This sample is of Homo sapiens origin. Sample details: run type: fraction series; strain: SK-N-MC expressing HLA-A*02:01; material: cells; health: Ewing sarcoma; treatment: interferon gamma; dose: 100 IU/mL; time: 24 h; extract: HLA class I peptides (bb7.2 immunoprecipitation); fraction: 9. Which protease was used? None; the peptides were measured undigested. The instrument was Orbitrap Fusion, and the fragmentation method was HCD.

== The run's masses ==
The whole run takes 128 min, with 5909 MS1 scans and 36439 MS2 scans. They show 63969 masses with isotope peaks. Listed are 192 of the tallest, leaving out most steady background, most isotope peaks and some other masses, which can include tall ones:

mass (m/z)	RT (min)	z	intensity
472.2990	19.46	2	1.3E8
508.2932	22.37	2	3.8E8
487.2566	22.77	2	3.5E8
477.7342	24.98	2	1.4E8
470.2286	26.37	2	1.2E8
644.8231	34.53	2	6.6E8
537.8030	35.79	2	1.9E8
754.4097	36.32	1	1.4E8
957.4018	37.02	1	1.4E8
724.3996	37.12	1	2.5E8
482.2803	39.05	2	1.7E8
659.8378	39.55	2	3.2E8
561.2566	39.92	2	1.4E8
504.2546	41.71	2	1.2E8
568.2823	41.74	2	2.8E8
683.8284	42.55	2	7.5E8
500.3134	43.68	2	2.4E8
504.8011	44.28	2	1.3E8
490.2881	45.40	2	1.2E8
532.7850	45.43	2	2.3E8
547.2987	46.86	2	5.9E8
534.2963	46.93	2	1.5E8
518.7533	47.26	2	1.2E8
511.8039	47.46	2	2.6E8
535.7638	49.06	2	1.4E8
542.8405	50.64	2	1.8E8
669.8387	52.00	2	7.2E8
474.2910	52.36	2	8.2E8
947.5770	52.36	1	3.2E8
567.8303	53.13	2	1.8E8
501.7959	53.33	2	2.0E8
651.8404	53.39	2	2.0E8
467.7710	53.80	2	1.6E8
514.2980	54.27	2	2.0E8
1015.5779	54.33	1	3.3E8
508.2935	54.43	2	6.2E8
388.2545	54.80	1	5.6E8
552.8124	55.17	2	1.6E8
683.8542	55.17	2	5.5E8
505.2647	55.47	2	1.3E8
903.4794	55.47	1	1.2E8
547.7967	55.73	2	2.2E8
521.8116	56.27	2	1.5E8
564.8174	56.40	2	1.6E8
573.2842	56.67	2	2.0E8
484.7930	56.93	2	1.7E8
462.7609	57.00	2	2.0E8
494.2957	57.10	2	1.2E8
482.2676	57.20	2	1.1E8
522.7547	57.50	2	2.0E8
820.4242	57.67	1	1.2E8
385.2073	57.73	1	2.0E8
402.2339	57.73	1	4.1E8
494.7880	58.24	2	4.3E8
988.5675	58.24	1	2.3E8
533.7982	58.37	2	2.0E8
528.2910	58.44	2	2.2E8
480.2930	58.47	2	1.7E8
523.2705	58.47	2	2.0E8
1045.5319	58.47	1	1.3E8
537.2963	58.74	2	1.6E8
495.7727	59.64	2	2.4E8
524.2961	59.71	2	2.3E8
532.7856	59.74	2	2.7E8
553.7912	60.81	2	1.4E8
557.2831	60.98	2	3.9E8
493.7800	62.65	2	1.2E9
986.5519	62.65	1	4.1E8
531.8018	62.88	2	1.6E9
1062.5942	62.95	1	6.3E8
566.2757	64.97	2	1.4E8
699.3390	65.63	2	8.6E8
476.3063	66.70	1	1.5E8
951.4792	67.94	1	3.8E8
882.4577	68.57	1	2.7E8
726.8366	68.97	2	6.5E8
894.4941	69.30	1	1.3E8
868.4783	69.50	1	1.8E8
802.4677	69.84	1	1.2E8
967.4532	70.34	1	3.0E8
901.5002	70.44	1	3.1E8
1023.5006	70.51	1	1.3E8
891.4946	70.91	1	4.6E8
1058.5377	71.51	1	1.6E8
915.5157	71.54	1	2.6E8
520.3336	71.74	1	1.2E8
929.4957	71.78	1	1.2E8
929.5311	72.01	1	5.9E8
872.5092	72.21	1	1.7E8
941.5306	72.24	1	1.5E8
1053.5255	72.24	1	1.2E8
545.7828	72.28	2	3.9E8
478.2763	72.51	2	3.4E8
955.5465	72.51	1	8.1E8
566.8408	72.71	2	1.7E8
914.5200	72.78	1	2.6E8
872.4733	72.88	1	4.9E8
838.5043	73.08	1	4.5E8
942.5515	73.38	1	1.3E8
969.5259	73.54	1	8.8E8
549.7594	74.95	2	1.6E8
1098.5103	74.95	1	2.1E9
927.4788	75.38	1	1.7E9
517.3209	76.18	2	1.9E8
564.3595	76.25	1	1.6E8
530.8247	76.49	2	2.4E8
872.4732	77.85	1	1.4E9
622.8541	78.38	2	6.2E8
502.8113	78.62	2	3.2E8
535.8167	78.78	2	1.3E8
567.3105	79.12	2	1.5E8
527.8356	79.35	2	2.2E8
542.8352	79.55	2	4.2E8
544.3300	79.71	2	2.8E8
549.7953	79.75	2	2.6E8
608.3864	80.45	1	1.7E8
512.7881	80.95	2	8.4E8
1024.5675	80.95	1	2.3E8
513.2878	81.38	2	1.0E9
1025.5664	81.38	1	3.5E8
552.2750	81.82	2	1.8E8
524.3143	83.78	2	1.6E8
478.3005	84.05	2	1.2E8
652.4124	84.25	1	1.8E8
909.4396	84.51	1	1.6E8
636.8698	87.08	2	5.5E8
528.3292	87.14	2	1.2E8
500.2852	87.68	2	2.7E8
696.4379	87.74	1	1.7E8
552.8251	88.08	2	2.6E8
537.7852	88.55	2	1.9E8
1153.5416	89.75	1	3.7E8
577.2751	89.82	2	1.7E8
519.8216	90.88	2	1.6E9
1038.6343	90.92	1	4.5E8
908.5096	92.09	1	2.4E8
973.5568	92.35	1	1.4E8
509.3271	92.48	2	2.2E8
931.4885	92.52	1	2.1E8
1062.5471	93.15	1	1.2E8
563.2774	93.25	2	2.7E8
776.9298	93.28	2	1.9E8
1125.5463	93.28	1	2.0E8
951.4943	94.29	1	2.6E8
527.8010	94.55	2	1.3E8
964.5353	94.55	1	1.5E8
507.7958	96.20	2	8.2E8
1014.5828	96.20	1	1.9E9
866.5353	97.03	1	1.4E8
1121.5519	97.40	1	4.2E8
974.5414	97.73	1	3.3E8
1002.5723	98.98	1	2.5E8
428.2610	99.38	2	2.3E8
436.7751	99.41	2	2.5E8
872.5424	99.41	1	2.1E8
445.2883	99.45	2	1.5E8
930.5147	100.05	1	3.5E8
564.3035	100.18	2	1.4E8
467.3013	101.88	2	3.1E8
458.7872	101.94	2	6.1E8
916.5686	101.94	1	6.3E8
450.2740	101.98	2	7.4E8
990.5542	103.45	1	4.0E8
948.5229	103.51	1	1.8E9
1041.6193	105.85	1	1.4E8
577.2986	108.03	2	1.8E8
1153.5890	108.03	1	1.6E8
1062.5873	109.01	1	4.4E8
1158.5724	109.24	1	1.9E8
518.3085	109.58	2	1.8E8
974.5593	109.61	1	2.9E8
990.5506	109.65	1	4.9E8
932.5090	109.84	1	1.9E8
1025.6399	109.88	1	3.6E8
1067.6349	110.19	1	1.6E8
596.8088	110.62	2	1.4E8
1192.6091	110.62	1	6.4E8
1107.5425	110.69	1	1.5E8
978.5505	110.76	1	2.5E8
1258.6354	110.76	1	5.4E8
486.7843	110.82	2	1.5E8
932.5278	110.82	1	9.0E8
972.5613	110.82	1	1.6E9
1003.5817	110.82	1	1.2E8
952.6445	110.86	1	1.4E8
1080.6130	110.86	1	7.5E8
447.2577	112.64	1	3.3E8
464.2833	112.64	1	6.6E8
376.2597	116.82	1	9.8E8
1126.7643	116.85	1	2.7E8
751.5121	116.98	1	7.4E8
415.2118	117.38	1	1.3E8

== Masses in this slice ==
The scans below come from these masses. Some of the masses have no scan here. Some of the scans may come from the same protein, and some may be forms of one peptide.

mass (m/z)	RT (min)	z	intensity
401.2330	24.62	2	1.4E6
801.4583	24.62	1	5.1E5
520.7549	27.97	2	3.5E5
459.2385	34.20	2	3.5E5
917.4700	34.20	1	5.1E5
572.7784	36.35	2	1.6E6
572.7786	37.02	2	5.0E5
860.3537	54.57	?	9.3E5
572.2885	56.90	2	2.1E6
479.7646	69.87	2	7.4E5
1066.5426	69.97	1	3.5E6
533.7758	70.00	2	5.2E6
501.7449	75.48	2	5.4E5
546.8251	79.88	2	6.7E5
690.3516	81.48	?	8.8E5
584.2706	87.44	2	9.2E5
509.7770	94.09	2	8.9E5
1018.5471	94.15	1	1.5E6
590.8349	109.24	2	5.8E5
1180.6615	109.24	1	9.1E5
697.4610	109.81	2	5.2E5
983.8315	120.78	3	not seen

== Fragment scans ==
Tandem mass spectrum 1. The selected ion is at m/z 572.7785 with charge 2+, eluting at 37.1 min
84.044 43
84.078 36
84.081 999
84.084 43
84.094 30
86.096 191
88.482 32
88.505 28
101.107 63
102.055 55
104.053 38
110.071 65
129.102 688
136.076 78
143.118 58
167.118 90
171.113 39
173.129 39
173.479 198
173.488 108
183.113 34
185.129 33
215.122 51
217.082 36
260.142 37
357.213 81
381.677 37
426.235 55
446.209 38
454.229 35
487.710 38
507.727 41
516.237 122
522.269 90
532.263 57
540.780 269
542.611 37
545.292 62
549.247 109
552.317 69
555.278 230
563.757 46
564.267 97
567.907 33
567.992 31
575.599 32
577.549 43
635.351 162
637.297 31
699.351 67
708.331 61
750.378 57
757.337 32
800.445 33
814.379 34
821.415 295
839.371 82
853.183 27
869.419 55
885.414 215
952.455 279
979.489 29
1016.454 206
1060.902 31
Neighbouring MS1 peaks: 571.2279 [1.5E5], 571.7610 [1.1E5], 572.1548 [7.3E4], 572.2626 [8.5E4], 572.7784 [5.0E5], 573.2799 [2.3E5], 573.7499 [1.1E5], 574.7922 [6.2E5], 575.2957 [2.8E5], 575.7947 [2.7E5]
Shortlist: {"KMADM(ox)YTRL": 0.99}
From: Isovaleryl-CoA dehydrogenase, mitochondrial (IVD, P26440)
Fragment ions:
K-17 immonium	84.081
y(7)-64	821.415
y(8)-64	952.455
parent-64(2+)	540.780
y(7)	885.414
y(8)	1016.454
L/I immonium	86.096
y(5)-64	635.351
parent-17(2+)	564.267
Y immonium	136.076
y(4)	552.317
y(5)	699.351
a(1)	101.107
y(6)-64	750.378
M immonium	104.053
b(4)	446.209
b(2)	260.142
y(6)	814.379

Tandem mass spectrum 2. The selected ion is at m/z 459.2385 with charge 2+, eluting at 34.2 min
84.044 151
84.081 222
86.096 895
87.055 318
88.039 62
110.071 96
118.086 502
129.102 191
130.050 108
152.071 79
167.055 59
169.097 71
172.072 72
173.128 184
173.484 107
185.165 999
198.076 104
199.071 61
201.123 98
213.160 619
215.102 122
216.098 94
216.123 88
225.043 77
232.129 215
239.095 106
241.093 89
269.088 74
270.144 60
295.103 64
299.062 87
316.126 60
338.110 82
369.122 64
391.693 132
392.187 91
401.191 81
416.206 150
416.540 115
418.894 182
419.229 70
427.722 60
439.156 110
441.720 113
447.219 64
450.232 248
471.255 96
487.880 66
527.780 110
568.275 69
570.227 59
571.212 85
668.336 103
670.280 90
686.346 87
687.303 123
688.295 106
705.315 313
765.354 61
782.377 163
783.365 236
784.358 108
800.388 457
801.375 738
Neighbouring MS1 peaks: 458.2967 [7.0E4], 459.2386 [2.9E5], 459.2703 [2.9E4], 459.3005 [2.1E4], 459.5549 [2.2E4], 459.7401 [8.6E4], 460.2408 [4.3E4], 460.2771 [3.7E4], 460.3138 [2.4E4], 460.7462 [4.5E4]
Shortlist: {"VLSGNGGTNV": 0.90}
From: YTH domain-containing family protein 1 (YTHDF1, Q9BYJ9)
Fragment ions:
a(2)	185.165
L/I immonium	86.096
y(9)-17	801.375
b(2)	213.160
y(1)	118.086
b(9)	800.388
N immonium	87.055
y(8)	705.315
parent-18(2+)	450.232
b(9)-17	783.365
y(2)	232.129
internal LS-28	173.128
b(9)-18	782.377
y(8)-18	687.303
y(2)-17	215.102
y(8)-17	688.295
b(8)-18	668.336
internal LS	201.123
b(5)	471.255
internal TN	216.098
b(8)	686.346
internal GN	172.072
b(7)-17	568.275
y(5)	447.219
internal SGNG	316.126

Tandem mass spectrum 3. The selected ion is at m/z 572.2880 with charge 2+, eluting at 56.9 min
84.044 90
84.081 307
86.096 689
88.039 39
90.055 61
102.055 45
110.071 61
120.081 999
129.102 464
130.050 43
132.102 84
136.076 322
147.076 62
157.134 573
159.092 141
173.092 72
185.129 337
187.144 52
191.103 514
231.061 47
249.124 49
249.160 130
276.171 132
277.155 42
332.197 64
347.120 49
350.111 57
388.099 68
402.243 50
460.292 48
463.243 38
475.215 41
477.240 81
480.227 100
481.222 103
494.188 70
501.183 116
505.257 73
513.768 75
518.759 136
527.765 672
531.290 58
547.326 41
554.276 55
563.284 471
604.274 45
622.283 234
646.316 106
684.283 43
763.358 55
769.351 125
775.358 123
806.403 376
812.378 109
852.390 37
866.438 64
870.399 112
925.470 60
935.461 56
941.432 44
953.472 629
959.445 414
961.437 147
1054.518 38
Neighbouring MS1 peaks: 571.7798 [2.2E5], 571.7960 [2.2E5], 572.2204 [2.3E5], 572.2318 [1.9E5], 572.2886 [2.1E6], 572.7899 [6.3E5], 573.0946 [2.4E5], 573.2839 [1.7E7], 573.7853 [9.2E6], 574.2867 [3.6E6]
Shortlist: {"ALFKSGSDFTA": 0.99}
From: Muskelin (MKLN1, Q9UL63)
Fragment ions:
F immonium	120.081
L/I immonium	86.096
b(10)(2+)	527.765
b(9)	953.472
a(2)	157.134
y(2)	191.103
parent-18(2+)	563.284
y(9)	959.445
b(8)	806.403
b(2)	185.129
K-17 immonium	84.081
b(10)-18(2+)	518.759
internal FK	276.171
y(8)	812.378
y(9)(2+)	480.227
b(9)(2+)	477.240
y(2)-18	173.092
b(3)	332.197
y(1)	90.055
b(9)-18	935.461
internal SGSD	347.120
internal FT	249.124
b(4)	460.292
y(9)-18	941.432
y(7)	684.283
b(5)	547.326
D immonium	88.039
b(10)	1054.518
Probably mixed in: ALWEDEGVRA [z=2] - y(4) 402.243, y(5) 531.290, y(6) 646.316, y(7) 775.358, y(8) 961.437

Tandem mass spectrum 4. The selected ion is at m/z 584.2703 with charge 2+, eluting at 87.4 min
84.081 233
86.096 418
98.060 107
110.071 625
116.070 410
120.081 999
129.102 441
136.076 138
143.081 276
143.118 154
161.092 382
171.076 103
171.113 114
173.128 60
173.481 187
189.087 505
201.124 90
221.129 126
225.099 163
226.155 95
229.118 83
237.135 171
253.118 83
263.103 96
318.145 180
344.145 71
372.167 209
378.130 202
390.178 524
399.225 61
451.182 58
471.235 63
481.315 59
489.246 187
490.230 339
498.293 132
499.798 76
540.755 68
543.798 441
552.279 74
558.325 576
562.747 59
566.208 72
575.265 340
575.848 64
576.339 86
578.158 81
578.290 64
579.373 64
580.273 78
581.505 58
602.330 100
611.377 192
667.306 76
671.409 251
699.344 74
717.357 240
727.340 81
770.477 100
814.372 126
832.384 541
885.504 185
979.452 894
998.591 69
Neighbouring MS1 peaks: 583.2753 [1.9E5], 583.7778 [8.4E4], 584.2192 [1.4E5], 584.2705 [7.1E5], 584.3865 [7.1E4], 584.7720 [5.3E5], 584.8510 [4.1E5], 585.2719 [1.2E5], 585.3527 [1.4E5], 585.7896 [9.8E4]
Shortlist: {"STFDDIVHSF": 0.99}
From: Fatty acid synthase (FASN, P49327)
Fragment ions:
F immonium	120.081
y(8)	979.452
H immonium	110.071
y(7)	832.384
y(3)	390.178
b(2)	189.087
L/I immonium	86.096
a(2)	161.092
parent-18(2+)	575.265
y(8)(2+)	490.230
y(6)	717.357
y(3)-18	372.167
internal FDD	378.130
y(4)	489.246
b(3)-18	318.145
internal VH	237.135
internal HS	225.099
y(7)-18	814.372
b(2)-18	171.076
y(5)	602.330
internal FD	263.103
internal DI-28	201.124
internal DI	229.118
y(2)	253.118
y(6)-18	699.344
b(5)	566.208
internal DDI	344.145
y(9)(2+)	540.755
y(4)-18	471.235
b(4)	451.182
Probably mixed in: GLLDVLPKNSL [z=2] - b(2) 171.113, b(4) 399.225, b(5) 498.293, y(5) 558.325, b(6) 611.377, y(6) 671.409, y(7) 770.477, y(8) 885.504, y(9) 998.591

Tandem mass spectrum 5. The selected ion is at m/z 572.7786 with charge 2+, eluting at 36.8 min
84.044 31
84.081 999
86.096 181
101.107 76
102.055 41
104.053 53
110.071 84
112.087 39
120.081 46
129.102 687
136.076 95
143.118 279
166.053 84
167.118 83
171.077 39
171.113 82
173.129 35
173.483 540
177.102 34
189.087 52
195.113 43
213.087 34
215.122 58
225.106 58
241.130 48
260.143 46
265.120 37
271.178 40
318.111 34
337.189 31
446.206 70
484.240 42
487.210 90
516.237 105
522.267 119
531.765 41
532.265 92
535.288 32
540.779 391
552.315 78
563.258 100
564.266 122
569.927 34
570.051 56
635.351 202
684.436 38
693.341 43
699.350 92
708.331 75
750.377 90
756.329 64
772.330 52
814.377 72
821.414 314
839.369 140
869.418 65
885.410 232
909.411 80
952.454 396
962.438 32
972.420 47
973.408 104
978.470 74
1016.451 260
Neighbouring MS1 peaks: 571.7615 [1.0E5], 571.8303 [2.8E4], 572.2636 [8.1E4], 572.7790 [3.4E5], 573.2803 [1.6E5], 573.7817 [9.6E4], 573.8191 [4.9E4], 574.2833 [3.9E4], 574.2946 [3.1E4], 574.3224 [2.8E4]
The same precursor as scan 1 and at about the same time. Shared peaks include scan 1's b(2), b(4), y(4), y(5), y(6), y(7) and y(8).
Shortlist: {"KMADM(ox)YTRL": 0.99}
From: Isovaleryl-CoA dehydrogenase, mitochondrial (IVD, P26440)
Fragment ions:
K-17 immonium	84.081
y(8)-64	952.454
parent-64(2+)	540.779
y(7)-64	821.414
y(8)	1016.451
y(7)	885.410
y(5)-64	635.351
L/I immonium	86.096
parent-17(2+)	564.266
Y immonium	136.076
y(5)	699.350
y(6)-64	750.377
y(4)	552.315
a(1)	101.107
y(6)	814.377
b(4)	446.206
M immonium	104.053
b(2)	260.143
y(2)-17	271.178
R-17 immonium	112.087
y(4)-17	535.288

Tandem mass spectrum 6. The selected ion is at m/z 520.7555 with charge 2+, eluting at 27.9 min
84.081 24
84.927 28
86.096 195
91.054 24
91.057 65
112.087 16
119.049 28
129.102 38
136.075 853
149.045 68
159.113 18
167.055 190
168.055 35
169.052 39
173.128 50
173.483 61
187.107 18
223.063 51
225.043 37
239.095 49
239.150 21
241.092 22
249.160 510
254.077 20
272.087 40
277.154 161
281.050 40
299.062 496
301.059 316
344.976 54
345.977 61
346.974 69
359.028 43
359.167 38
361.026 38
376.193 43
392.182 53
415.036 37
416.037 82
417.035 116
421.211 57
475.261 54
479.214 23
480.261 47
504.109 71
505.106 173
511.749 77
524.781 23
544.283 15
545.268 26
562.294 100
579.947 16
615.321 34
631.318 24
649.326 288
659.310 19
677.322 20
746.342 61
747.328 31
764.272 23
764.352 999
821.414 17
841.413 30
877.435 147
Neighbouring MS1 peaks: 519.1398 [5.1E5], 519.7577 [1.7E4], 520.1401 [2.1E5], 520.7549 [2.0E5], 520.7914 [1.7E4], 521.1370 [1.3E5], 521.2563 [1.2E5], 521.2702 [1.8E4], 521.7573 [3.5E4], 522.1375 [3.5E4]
Shortlist: {"YLDSSVRNS": 0.99}
From: Muskelin (MKLN1, Q9UL63)
Fragment ions:
y(7)	764.352
Y immonium	136.075
a(2)	249.160
y(6)	649.326
L/I immonium	86.096
b(2)	277.154
y(8)	877.435
y(5)	562.294
parent-18(2+)	511.749
y(7)-18	746.342
y(4)	475.261
b(3)	392.182
y(3)	376.193
y(3)-17	359.167
y(7)-17	747.328
y(5)-17	545.268
y(6)-18	631.318
b(4)	479.214
internal SV-28	159.113
internal SV	187.107
b(7)	821.414
R-17 immonium	112.087
y(5)-18	544.283

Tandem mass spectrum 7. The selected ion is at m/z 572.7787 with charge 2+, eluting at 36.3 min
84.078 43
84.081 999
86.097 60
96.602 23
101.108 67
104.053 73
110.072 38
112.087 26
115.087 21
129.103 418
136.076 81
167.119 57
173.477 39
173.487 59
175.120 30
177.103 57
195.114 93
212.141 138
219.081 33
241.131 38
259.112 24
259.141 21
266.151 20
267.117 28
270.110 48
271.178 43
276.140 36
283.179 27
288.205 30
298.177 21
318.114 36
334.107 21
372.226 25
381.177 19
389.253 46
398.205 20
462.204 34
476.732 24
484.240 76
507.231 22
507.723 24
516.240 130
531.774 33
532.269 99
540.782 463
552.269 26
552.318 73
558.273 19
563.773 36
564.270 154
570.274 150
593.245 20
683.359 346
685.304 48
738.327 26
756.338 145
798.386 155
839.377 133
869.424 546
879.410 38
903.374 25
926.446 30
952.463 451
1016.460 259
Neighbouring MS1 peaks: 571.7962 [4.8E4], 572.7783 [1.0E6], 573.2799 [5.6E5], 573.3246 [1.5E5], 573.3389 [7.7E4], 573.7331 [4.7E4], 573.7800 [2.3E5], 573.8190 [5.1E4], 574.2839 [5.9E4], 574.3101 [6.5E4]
Shortlist: {"KM(ox)ADMYTRL": 0.99}
From: Isovaleryl-CoA dehydrogenase, mitochondrial (IVD, P26440)
Fragment ions:
K-17 immonium	84.081
y(7)	869.424
parent-64(2+)	540.782
y(8)-64	952.463
y(5)	683.359
y(8)	1016.460
y(6)	798.386
parent-17(2+)	564.270
b(2)-64	212.141
Y immonium	136.076
y(4)	552.318
M immonium	104.053
a(1)	101.108
L/I immonium	86.097
y(3)	389.253
y(2)-17	271.178
internal ADM	318.114
b(2)	276.140
parent-18(2+)	563.773
b(4)	462.204
y(2)	288.205
b(3)-64	283.179
R-17 immonium	112.087
y(3)-17	372.226
b(2)-17	259.112
b(8)(2+)	507.231
internal M(ox)AD	334.107
b(4)-64	398.205
b(5)	593.245

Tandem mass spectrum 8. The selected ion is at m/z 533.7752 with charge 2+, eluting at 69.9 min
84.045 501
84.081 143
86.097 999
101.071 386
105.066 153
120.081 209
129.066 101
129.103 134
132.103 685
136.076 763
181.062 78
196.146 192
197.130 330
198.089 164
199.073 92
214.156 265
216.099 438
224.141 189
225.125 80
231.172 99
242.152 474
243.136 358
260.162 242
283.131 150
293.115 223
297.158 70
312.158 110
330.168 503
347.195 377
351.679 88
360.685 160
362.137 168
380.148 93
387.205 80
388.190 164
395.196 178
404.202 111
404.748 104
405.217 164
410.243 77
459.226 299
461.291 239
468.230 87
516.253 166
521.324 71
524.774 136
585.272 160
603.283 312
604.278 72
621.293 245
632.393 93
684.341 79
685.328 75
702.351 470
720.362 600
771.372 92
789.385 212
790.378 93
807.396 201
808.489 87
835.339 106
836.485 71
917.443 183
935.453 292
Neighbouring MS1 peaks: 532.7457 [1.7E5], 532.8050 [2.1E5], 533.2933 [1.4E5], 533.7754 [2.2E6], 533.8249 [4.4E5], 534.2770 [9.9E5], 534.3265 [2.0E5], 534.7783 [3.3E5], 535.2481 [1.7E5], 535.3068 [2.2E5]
Shortlist: {"QLYESVSQL": 0.99}
From: Rab3 GTPase-activating protein non-catalytic subunit (RAB3GAP2, Q9H2M9)
Fragment ions:
L/I immonium	86.097
Y immonium	136.076
y(1)	132.103
b(6)	720.362
y(3)-17	330.168
E-18 immonium	84.045
b(2)	242.152
b(6)-18	702.351
internal SQ	216.099
a(1)	101.071
y(3)	347.195
y(2)-17	243.136
b(5)-18	603.283
b(8)	935.453
a(2)	214.156
b(5)	621.293
y(2)	260.162
internal YE	293.115
b(7)-18	789.385
b(7)	807.396
b(2)-18	224.141
b(8)-18	917.443
internal YES-18	362.137
b(4)-18	516.253
internal SQ-18	198.089
b(3)-17	388.190
b(3)	405.217
parent-18(2+)	524.774
internal YES	380.148
b(3)-18	387.205
b(2)-17	225.125

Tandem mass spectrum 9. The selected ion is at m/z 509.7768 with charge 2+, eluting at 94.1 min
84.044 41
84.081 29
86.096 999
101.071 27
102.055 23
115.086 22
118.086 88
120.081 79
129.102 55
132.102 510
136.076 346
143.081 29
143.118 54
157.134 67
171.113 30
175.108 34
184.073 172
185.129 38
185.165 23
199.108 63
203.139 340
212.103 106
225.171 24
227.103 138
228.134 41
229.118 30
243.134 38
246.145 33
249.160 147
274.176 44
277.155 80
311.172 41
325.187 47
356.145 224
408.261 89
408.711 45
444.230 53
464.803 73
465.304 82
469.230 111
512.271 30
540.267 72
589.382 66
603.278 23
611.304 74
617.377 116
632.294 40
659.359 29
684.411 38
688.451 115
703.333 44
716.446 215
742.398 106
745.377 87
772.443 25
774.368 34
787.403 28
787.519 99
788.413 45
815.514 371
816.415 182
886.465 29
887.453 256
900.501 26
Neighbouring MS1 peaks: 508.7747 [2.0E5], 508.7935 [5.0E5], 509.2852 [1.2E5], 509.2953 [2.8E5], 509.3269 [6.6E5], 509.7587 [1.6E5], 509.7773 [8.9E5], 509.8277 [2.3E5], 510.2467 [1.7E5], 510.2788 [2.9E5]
Shortlist: {"YLPEELAAL": 0.85}
From: Protein flightless-1 homolog (FLII, Q13045)
Fragment ions:
L/I immonium	86.096
y(1)	132.102
Y immonium	136.076
y(2)	203.139
b(8)	887.453
internal PEE	356.145
b(7)	816.415
a(2)	249.160
internal PE	227.103
internal LPEE	469.230
y(7)	742.398
b(6)	745.377
b(2)	277.155
internal PEELAA	611.304
internal PEELA	540.267
internal PE-28	199.108
y(3)	274.176
E-18 immonium	84.044
b(5)	632.294
internal EL	243.134
y(2)-18	185.129
internal AA	143.081
E immonium	102.055
internal AA-28	115.086

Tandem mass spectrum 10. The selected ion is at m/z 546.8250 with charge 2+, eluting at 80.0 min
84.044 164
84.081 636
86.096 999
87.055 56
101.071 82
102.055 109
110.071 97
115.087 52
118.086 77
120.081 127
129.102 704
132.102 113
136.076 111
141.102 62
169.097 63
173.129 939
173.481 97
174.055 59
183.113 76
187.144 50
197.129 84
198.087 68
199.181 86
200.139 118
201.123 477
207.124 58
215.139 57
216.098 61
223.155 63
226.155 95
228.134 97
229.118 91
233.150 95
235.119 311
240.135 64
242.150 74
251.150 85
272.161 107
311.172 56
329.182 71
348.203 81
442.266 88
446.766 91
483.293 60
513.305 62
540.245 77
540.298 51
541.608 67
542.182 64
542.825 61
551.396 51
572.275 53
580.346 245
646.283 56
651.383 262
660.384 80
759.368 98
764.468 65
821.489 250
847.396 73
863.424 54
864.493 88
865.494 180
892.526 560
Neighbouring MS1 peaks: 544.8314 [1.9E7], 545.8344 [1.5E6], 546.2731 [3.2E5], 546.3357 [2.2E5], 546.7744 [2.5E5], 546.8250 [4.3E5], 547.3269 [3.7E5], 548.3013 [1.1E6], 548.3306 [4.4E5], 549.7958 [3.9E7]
Shortlist: {"SLAGLAPHITL": 0.99}
From: CCR4-NOT transcription complex subunit 1 (CNOT1, A5YKK6)
Fragment ions:
L/I immonium	86.096
a(2)	173.129
y(9)	892.526
b(2)	201.123
internal PH	235.119
y(6)	651.383
y(8)	821.489
y(5)	580.346
y(1)	132.102
b(3)	272.161
H immonium	110.071
y(2)	233.150
y(9)(2+)	446.766
b(5)	442.266
internal HI	251.150
internal PHI	348.203
b(2)-18	183.113
internal LAG	242.150
b(4)	329.182
y(7)	764.468
internal HI-28	223.155
internal AP	169.097
b(6)	513.305
internal AP-28	141.102
y(4)	483.293
internal PH-28	207.124
y(2)-18	215.139
b(4)-18	311.172

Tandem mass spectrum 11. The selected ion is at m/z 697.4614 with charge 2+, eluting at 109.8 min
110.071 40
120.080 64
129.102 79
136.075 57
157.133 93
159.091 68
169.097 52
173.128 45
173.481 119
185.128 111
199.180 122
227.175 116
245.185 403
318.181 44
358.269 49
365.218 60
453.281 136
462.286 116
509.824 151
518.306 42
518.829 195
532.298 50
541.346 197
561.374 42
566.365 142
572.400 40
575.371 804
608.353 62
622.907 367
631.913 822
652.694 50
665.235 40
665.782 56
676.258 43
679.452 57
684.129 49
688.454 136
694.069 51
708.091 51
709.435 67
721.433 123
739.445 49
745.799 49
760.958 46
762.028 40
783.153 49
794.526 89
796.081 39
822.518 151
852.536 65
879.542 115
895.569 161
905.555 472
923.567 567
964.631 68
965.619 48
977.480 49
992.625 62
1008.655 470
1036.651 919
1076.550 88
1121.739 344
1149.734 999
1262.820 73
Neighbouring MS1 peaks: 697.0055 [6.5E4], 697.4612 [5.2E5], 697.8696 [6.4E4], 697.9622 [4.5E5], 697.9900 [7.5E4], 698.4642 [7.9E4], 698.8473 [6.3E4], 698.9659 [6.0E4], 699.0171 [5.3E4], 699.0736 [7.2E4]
Shortlist: {"ALLSRPALTLLLL": 0.99}
From: Group XIIA secretory phospholipase A2 (PLA2G12A, Q9BZM1)
Fragment ions:
b(11)	1149.734
b(10)	1036.651
b(12)(2+)	631.913
b(11)(2+)	575.371
b(9)	923.567
b(9)-18	905.555
a(10)	1008.655
y(2)	245.185
b(12)-18(2+)	622.907
a(11)	1121.739
b(5)	541.346
b(10)(2+)	518.829
a(9)	895.569
b(10)-18(2+)	509.824
b(8)	822.518
b(11)-18(2+)	566.365
parent-18(2+)	688.454
b(9)-18(2+)	453.281
y(2)-18	227.175
b(9)(2+)	462.286
b(2)	185.128
a(2)	157.133
a(8)	794.526
b(12)	1262.820
b(7)	709.435
internal PA	169.097
y(3)	358.269
y(5)	572.400

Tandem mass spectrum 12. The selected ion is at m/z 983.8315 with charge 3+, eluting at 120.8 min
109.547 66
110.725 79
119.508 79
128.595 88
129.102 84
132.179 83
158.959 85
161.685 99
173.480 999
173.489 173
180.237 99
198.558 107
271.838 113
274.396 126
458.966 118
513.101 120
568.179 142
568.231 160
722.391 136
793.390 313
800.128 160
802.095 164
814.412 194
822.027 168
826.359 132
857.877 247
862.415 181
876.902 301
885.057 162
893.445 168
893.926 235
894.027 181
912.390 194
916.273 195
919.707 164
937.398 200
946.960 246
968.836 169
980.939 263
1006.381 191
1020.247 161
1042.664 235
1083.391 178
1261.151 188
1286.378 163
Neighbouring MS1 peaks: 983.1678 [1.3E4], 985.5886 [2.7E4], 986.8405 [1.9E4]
Shortlist: unidentified

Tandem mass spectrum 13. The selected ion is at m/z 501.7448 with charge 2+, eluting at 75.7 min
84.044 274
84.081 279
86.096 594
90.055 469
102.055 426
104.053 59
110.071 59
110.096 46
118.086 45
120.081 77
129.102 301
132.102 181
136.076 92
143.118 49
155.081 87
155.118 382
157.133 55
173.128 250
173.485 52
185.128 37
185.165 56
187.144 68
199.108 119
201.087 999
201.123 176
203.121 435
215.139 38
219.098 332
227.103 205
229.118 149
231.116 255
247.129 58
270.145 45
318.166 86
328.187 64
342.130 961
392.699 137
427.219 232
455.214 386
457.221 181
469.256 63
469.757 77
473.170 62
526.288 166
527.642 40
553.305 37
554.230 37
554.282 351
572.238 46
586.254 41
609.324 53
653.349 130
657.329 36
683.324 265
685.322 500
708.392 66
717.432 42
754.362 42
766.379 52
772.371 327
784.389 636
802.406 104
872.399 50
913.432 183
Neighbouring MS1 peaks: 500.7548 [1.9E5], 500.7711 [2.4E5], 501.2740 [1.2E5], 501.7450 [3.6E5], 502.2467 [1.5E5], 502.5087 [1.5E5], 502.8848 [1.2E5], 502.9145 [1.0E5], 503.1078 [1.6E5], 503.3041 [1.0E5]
Shortlist: {"VMPEDLVEA": 0.99}
From: Peroxisomal multifunctional enzyme type 2 (HSD17B4, P51659)
Fragment ions:
y(2)-18	201.087
internal PED	342.130
b(7)	784.389
L/I immonium	86.096
b(6)	685.322
y(1)	90.055
a(2)	203.121
E immonium	102.055
internal PEDL	455.214
internal PEDLV	554.282
y(2)	219.098
y(7)	772.371
E-18 immonium	84.044
internal PEDLVE	683.324
b(2)	231.116
internal PE	227.103
b(8)	913.432
internal DL-28	201.123
internal DL	229.118
internal PE-28	199.108
y(3)	318.166
internal DLV	328.187
internal MPED	473.170
M immonium	104.053
b(7)-18	766.379
b(5)	572.238
y(7)-18	754.362
b(5)-18	554.230
a(6)	657.329

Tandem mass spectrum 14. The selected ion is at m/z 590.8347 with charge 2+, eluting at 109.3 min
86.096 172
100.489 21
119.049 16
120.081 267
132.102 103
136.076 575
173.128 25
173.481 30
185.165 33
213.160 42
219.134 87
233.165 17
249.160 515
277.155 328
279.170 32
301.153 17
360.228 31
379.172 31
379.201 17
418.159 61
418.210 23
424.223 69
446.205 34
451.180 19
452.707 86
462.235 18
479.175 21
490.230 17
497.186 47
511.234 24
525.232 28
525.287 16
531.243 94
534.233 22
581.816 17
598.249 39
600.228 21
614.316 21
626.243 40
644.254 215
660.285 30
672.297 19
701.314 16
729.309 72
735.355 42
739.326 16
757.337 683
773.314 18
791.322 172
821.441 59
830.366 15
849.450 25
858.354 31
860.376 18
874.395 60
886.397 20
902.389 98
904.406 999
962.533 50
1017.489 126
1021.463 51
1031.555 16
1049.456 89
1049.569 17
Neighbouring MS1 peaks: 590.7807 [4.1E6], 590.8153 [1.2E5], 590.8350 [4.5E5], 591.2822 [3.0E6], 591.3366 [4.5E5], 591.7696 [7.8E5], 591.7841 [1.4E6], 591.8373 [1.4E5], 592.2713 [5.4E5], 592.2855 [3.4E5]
Shortlist: {"VLFPATGYLSI": 0.99}
From: Fatty acid synthase (FASN, P49327)
Fragment ions:
Y immonium	136.076
F immonium	120.081
L/I immonium	86.096
y(1)	132.102
y(2)	219.134
y(8)	821.441
b(9)	962.533
b(2)	213.160
a(2)	185.165
b(3)	360.228
b(8)	849.450
b(10)	1049.569
internal PATGY	490.230
b(10)-18	1031.555

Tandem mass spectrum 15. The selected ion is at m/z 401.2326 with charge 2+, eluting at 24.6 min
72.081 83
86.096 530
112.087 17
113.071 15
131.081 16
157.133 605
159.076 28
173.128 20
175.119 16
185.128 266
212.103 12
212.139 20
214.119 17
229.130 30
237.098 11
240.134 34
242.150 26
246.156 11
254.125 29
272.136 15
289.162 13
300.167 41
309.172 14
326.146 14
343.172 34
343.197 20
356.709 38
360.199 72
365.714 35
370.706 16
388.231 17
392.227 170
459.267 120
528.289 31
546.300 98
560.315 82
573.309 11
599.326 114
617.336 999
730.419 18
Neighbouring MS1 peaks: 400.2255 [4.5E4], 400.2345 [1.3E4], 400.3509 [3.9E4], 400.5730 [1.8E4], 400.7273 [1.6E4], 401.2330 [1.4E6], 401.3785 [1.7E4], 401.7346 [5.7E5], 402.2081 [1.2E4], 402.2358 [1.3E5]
Shortlist: {"ALGTVNRA": 0.99}
From: Securin (PTTG1, O95997) (or a close relative)
Fragment ions:
y(6)	617.336
a(2)	157.133
L/I immonium	86.096
b(2)	185.128
parent-18(2+)	392.227
y(4)	459.267
y(6)-18	599.326
V immonium	72.081
y(5)	560.315
y(3)	360.199
y(6)-18(2+)	300.167
b(7)(2+)	356.709
y(7)(2+)	365.714
y(3)-17	343.172
y(2)-17	229.130
internal GT	159.076
b(3)	242.150
b(4)	343.197
y(7)	730.419
R-17 immonium	112.087
internal VN	214.119
internal GT-28	131.081
y(6)(2+)	309.172
y(2)	246.156

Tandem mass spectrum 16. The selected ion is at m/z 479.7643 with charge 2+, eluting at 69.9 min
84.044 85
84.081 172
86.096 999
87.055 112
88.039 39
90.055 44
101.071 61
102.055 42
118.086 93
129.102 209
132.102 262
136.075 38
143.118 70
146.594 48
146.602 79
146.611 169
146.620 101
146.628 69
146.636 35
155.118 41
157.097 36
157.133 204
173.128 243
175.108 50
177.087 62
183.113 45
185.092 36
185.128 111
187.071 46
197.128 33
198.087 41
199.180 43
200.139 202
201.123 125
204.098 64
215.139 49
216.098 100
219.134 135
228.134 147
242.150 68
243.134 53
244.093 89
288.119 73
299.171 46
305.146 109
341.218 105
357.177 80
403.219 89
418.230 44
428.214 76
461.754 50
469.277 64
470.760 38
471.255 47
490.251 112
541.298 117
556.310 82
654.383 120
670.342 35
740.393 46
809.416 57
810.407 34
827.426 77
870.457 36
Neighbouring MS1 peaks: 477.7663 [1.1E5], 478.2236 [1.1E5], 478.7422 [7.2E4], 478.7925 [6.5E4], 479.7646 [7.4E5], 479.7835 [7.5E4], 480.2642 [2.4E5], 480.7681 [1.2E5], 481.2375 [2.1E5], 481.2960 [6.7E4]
Shortlist: {"NLLQSPSSI": 0.99}
From: Securin (PTTG1, O95997) (or a close relative)
Fragment ions:
L/I immonium	86.096
y(1)	132.102
a(2)	200.139
b(2)	228.134
y(2)	219.134
y(2)-18	201.123
a(1)	87.055
y(5)	490.251
b(3)	341.218
internal QS	216.098
y(4)	403.219
Q-17 immonium	84.044
b(5)	556.310
b(8)	827.426
internal LQ	242.150
b(4)	469.277
Q immonium	101.071
b(8)-18	809.416
parent-17(2+)	471.255
b(7)	740.393
internal QS-18	198.087
parent-18(2+)	470.760
internal SP	185.092
internal SP-28	157.097

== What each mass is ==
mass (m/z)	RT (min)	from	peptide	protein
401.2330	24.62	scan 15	ALGTVNRA	PTTG1 (or a close relative)
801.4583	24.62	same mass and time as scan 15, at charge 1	ALGTVNRA	PTTG1 (or a close relative)
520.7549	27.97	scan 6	YLDSSVRNS	MKLN1
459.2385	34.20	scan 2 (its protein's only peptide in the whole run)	VLSGNGGTNV	YTHDF1 (rests on one peptide)
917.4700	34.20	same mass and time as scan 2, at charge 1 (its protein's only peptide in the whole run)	VLSGNGGTNV	YTHDF1 (rests on one peptide)
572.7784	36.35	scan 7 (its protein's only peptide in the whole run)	KM(ox)ADMYTRL	IVD (rests on one peptide)
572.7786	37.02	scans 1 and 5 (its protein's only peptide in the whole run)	KMADM(ox)YTRL	IVD (rests on one peptide)
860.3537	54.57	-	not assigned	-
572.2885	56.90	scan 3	ALFKSGSDFTA	MKLN1
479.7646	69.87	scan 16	NLLQSPSSI	PTTG1 (or a close relative)
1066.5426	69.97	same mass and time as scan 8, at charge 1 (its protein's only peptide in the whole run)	QLYESVSQL	RAB3GAP2 (rests on one peptide)
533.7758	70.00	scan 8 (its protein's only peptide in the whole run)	QLYESVSQL	RAB3GAP2 (rests on one peptide)
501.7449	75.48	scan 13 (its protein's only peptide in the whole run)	VMPEDLVEA	HSD17B4 (rests on one peptide)
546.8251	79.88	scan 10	SLAGLAPHITL	CNOT1
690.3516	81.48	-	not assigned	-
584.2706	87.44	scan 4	STFDDIVHSF	FASN
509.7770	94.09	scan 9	YLPEELAAL	FLII
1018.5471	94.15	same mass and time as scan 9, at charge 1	YLPEELAAL	FLII
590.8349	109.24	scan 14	VLFPATGYLSI	FASN
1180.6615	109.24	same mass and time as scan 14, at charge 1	VLFPATGYLSI	FASN
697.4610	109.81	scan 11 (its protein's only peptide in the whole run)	ALLSRPALTLLLL	PLA2G12A (rests on one peptide)
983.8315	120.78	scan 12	not assigned	-

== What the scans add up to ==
- Scans 3 and 6: 2 peptides of Muskelin (MKLN1, Q9UL63). These scans cover residues 346-354 and 684-694 of its 735 residues.
- Scans 4 and 14: 2 peptides of Fatty acid synthase (FASN, P49327). These scans cover residues 544-553 and 884-894 of its 2511 residues.
- Scans 15 and 16: 2 peptides of Securin (PTTG1, O95997). These scans cover residues 63-70 and 177-185 of its 202 residues. Each could also come from a close relative.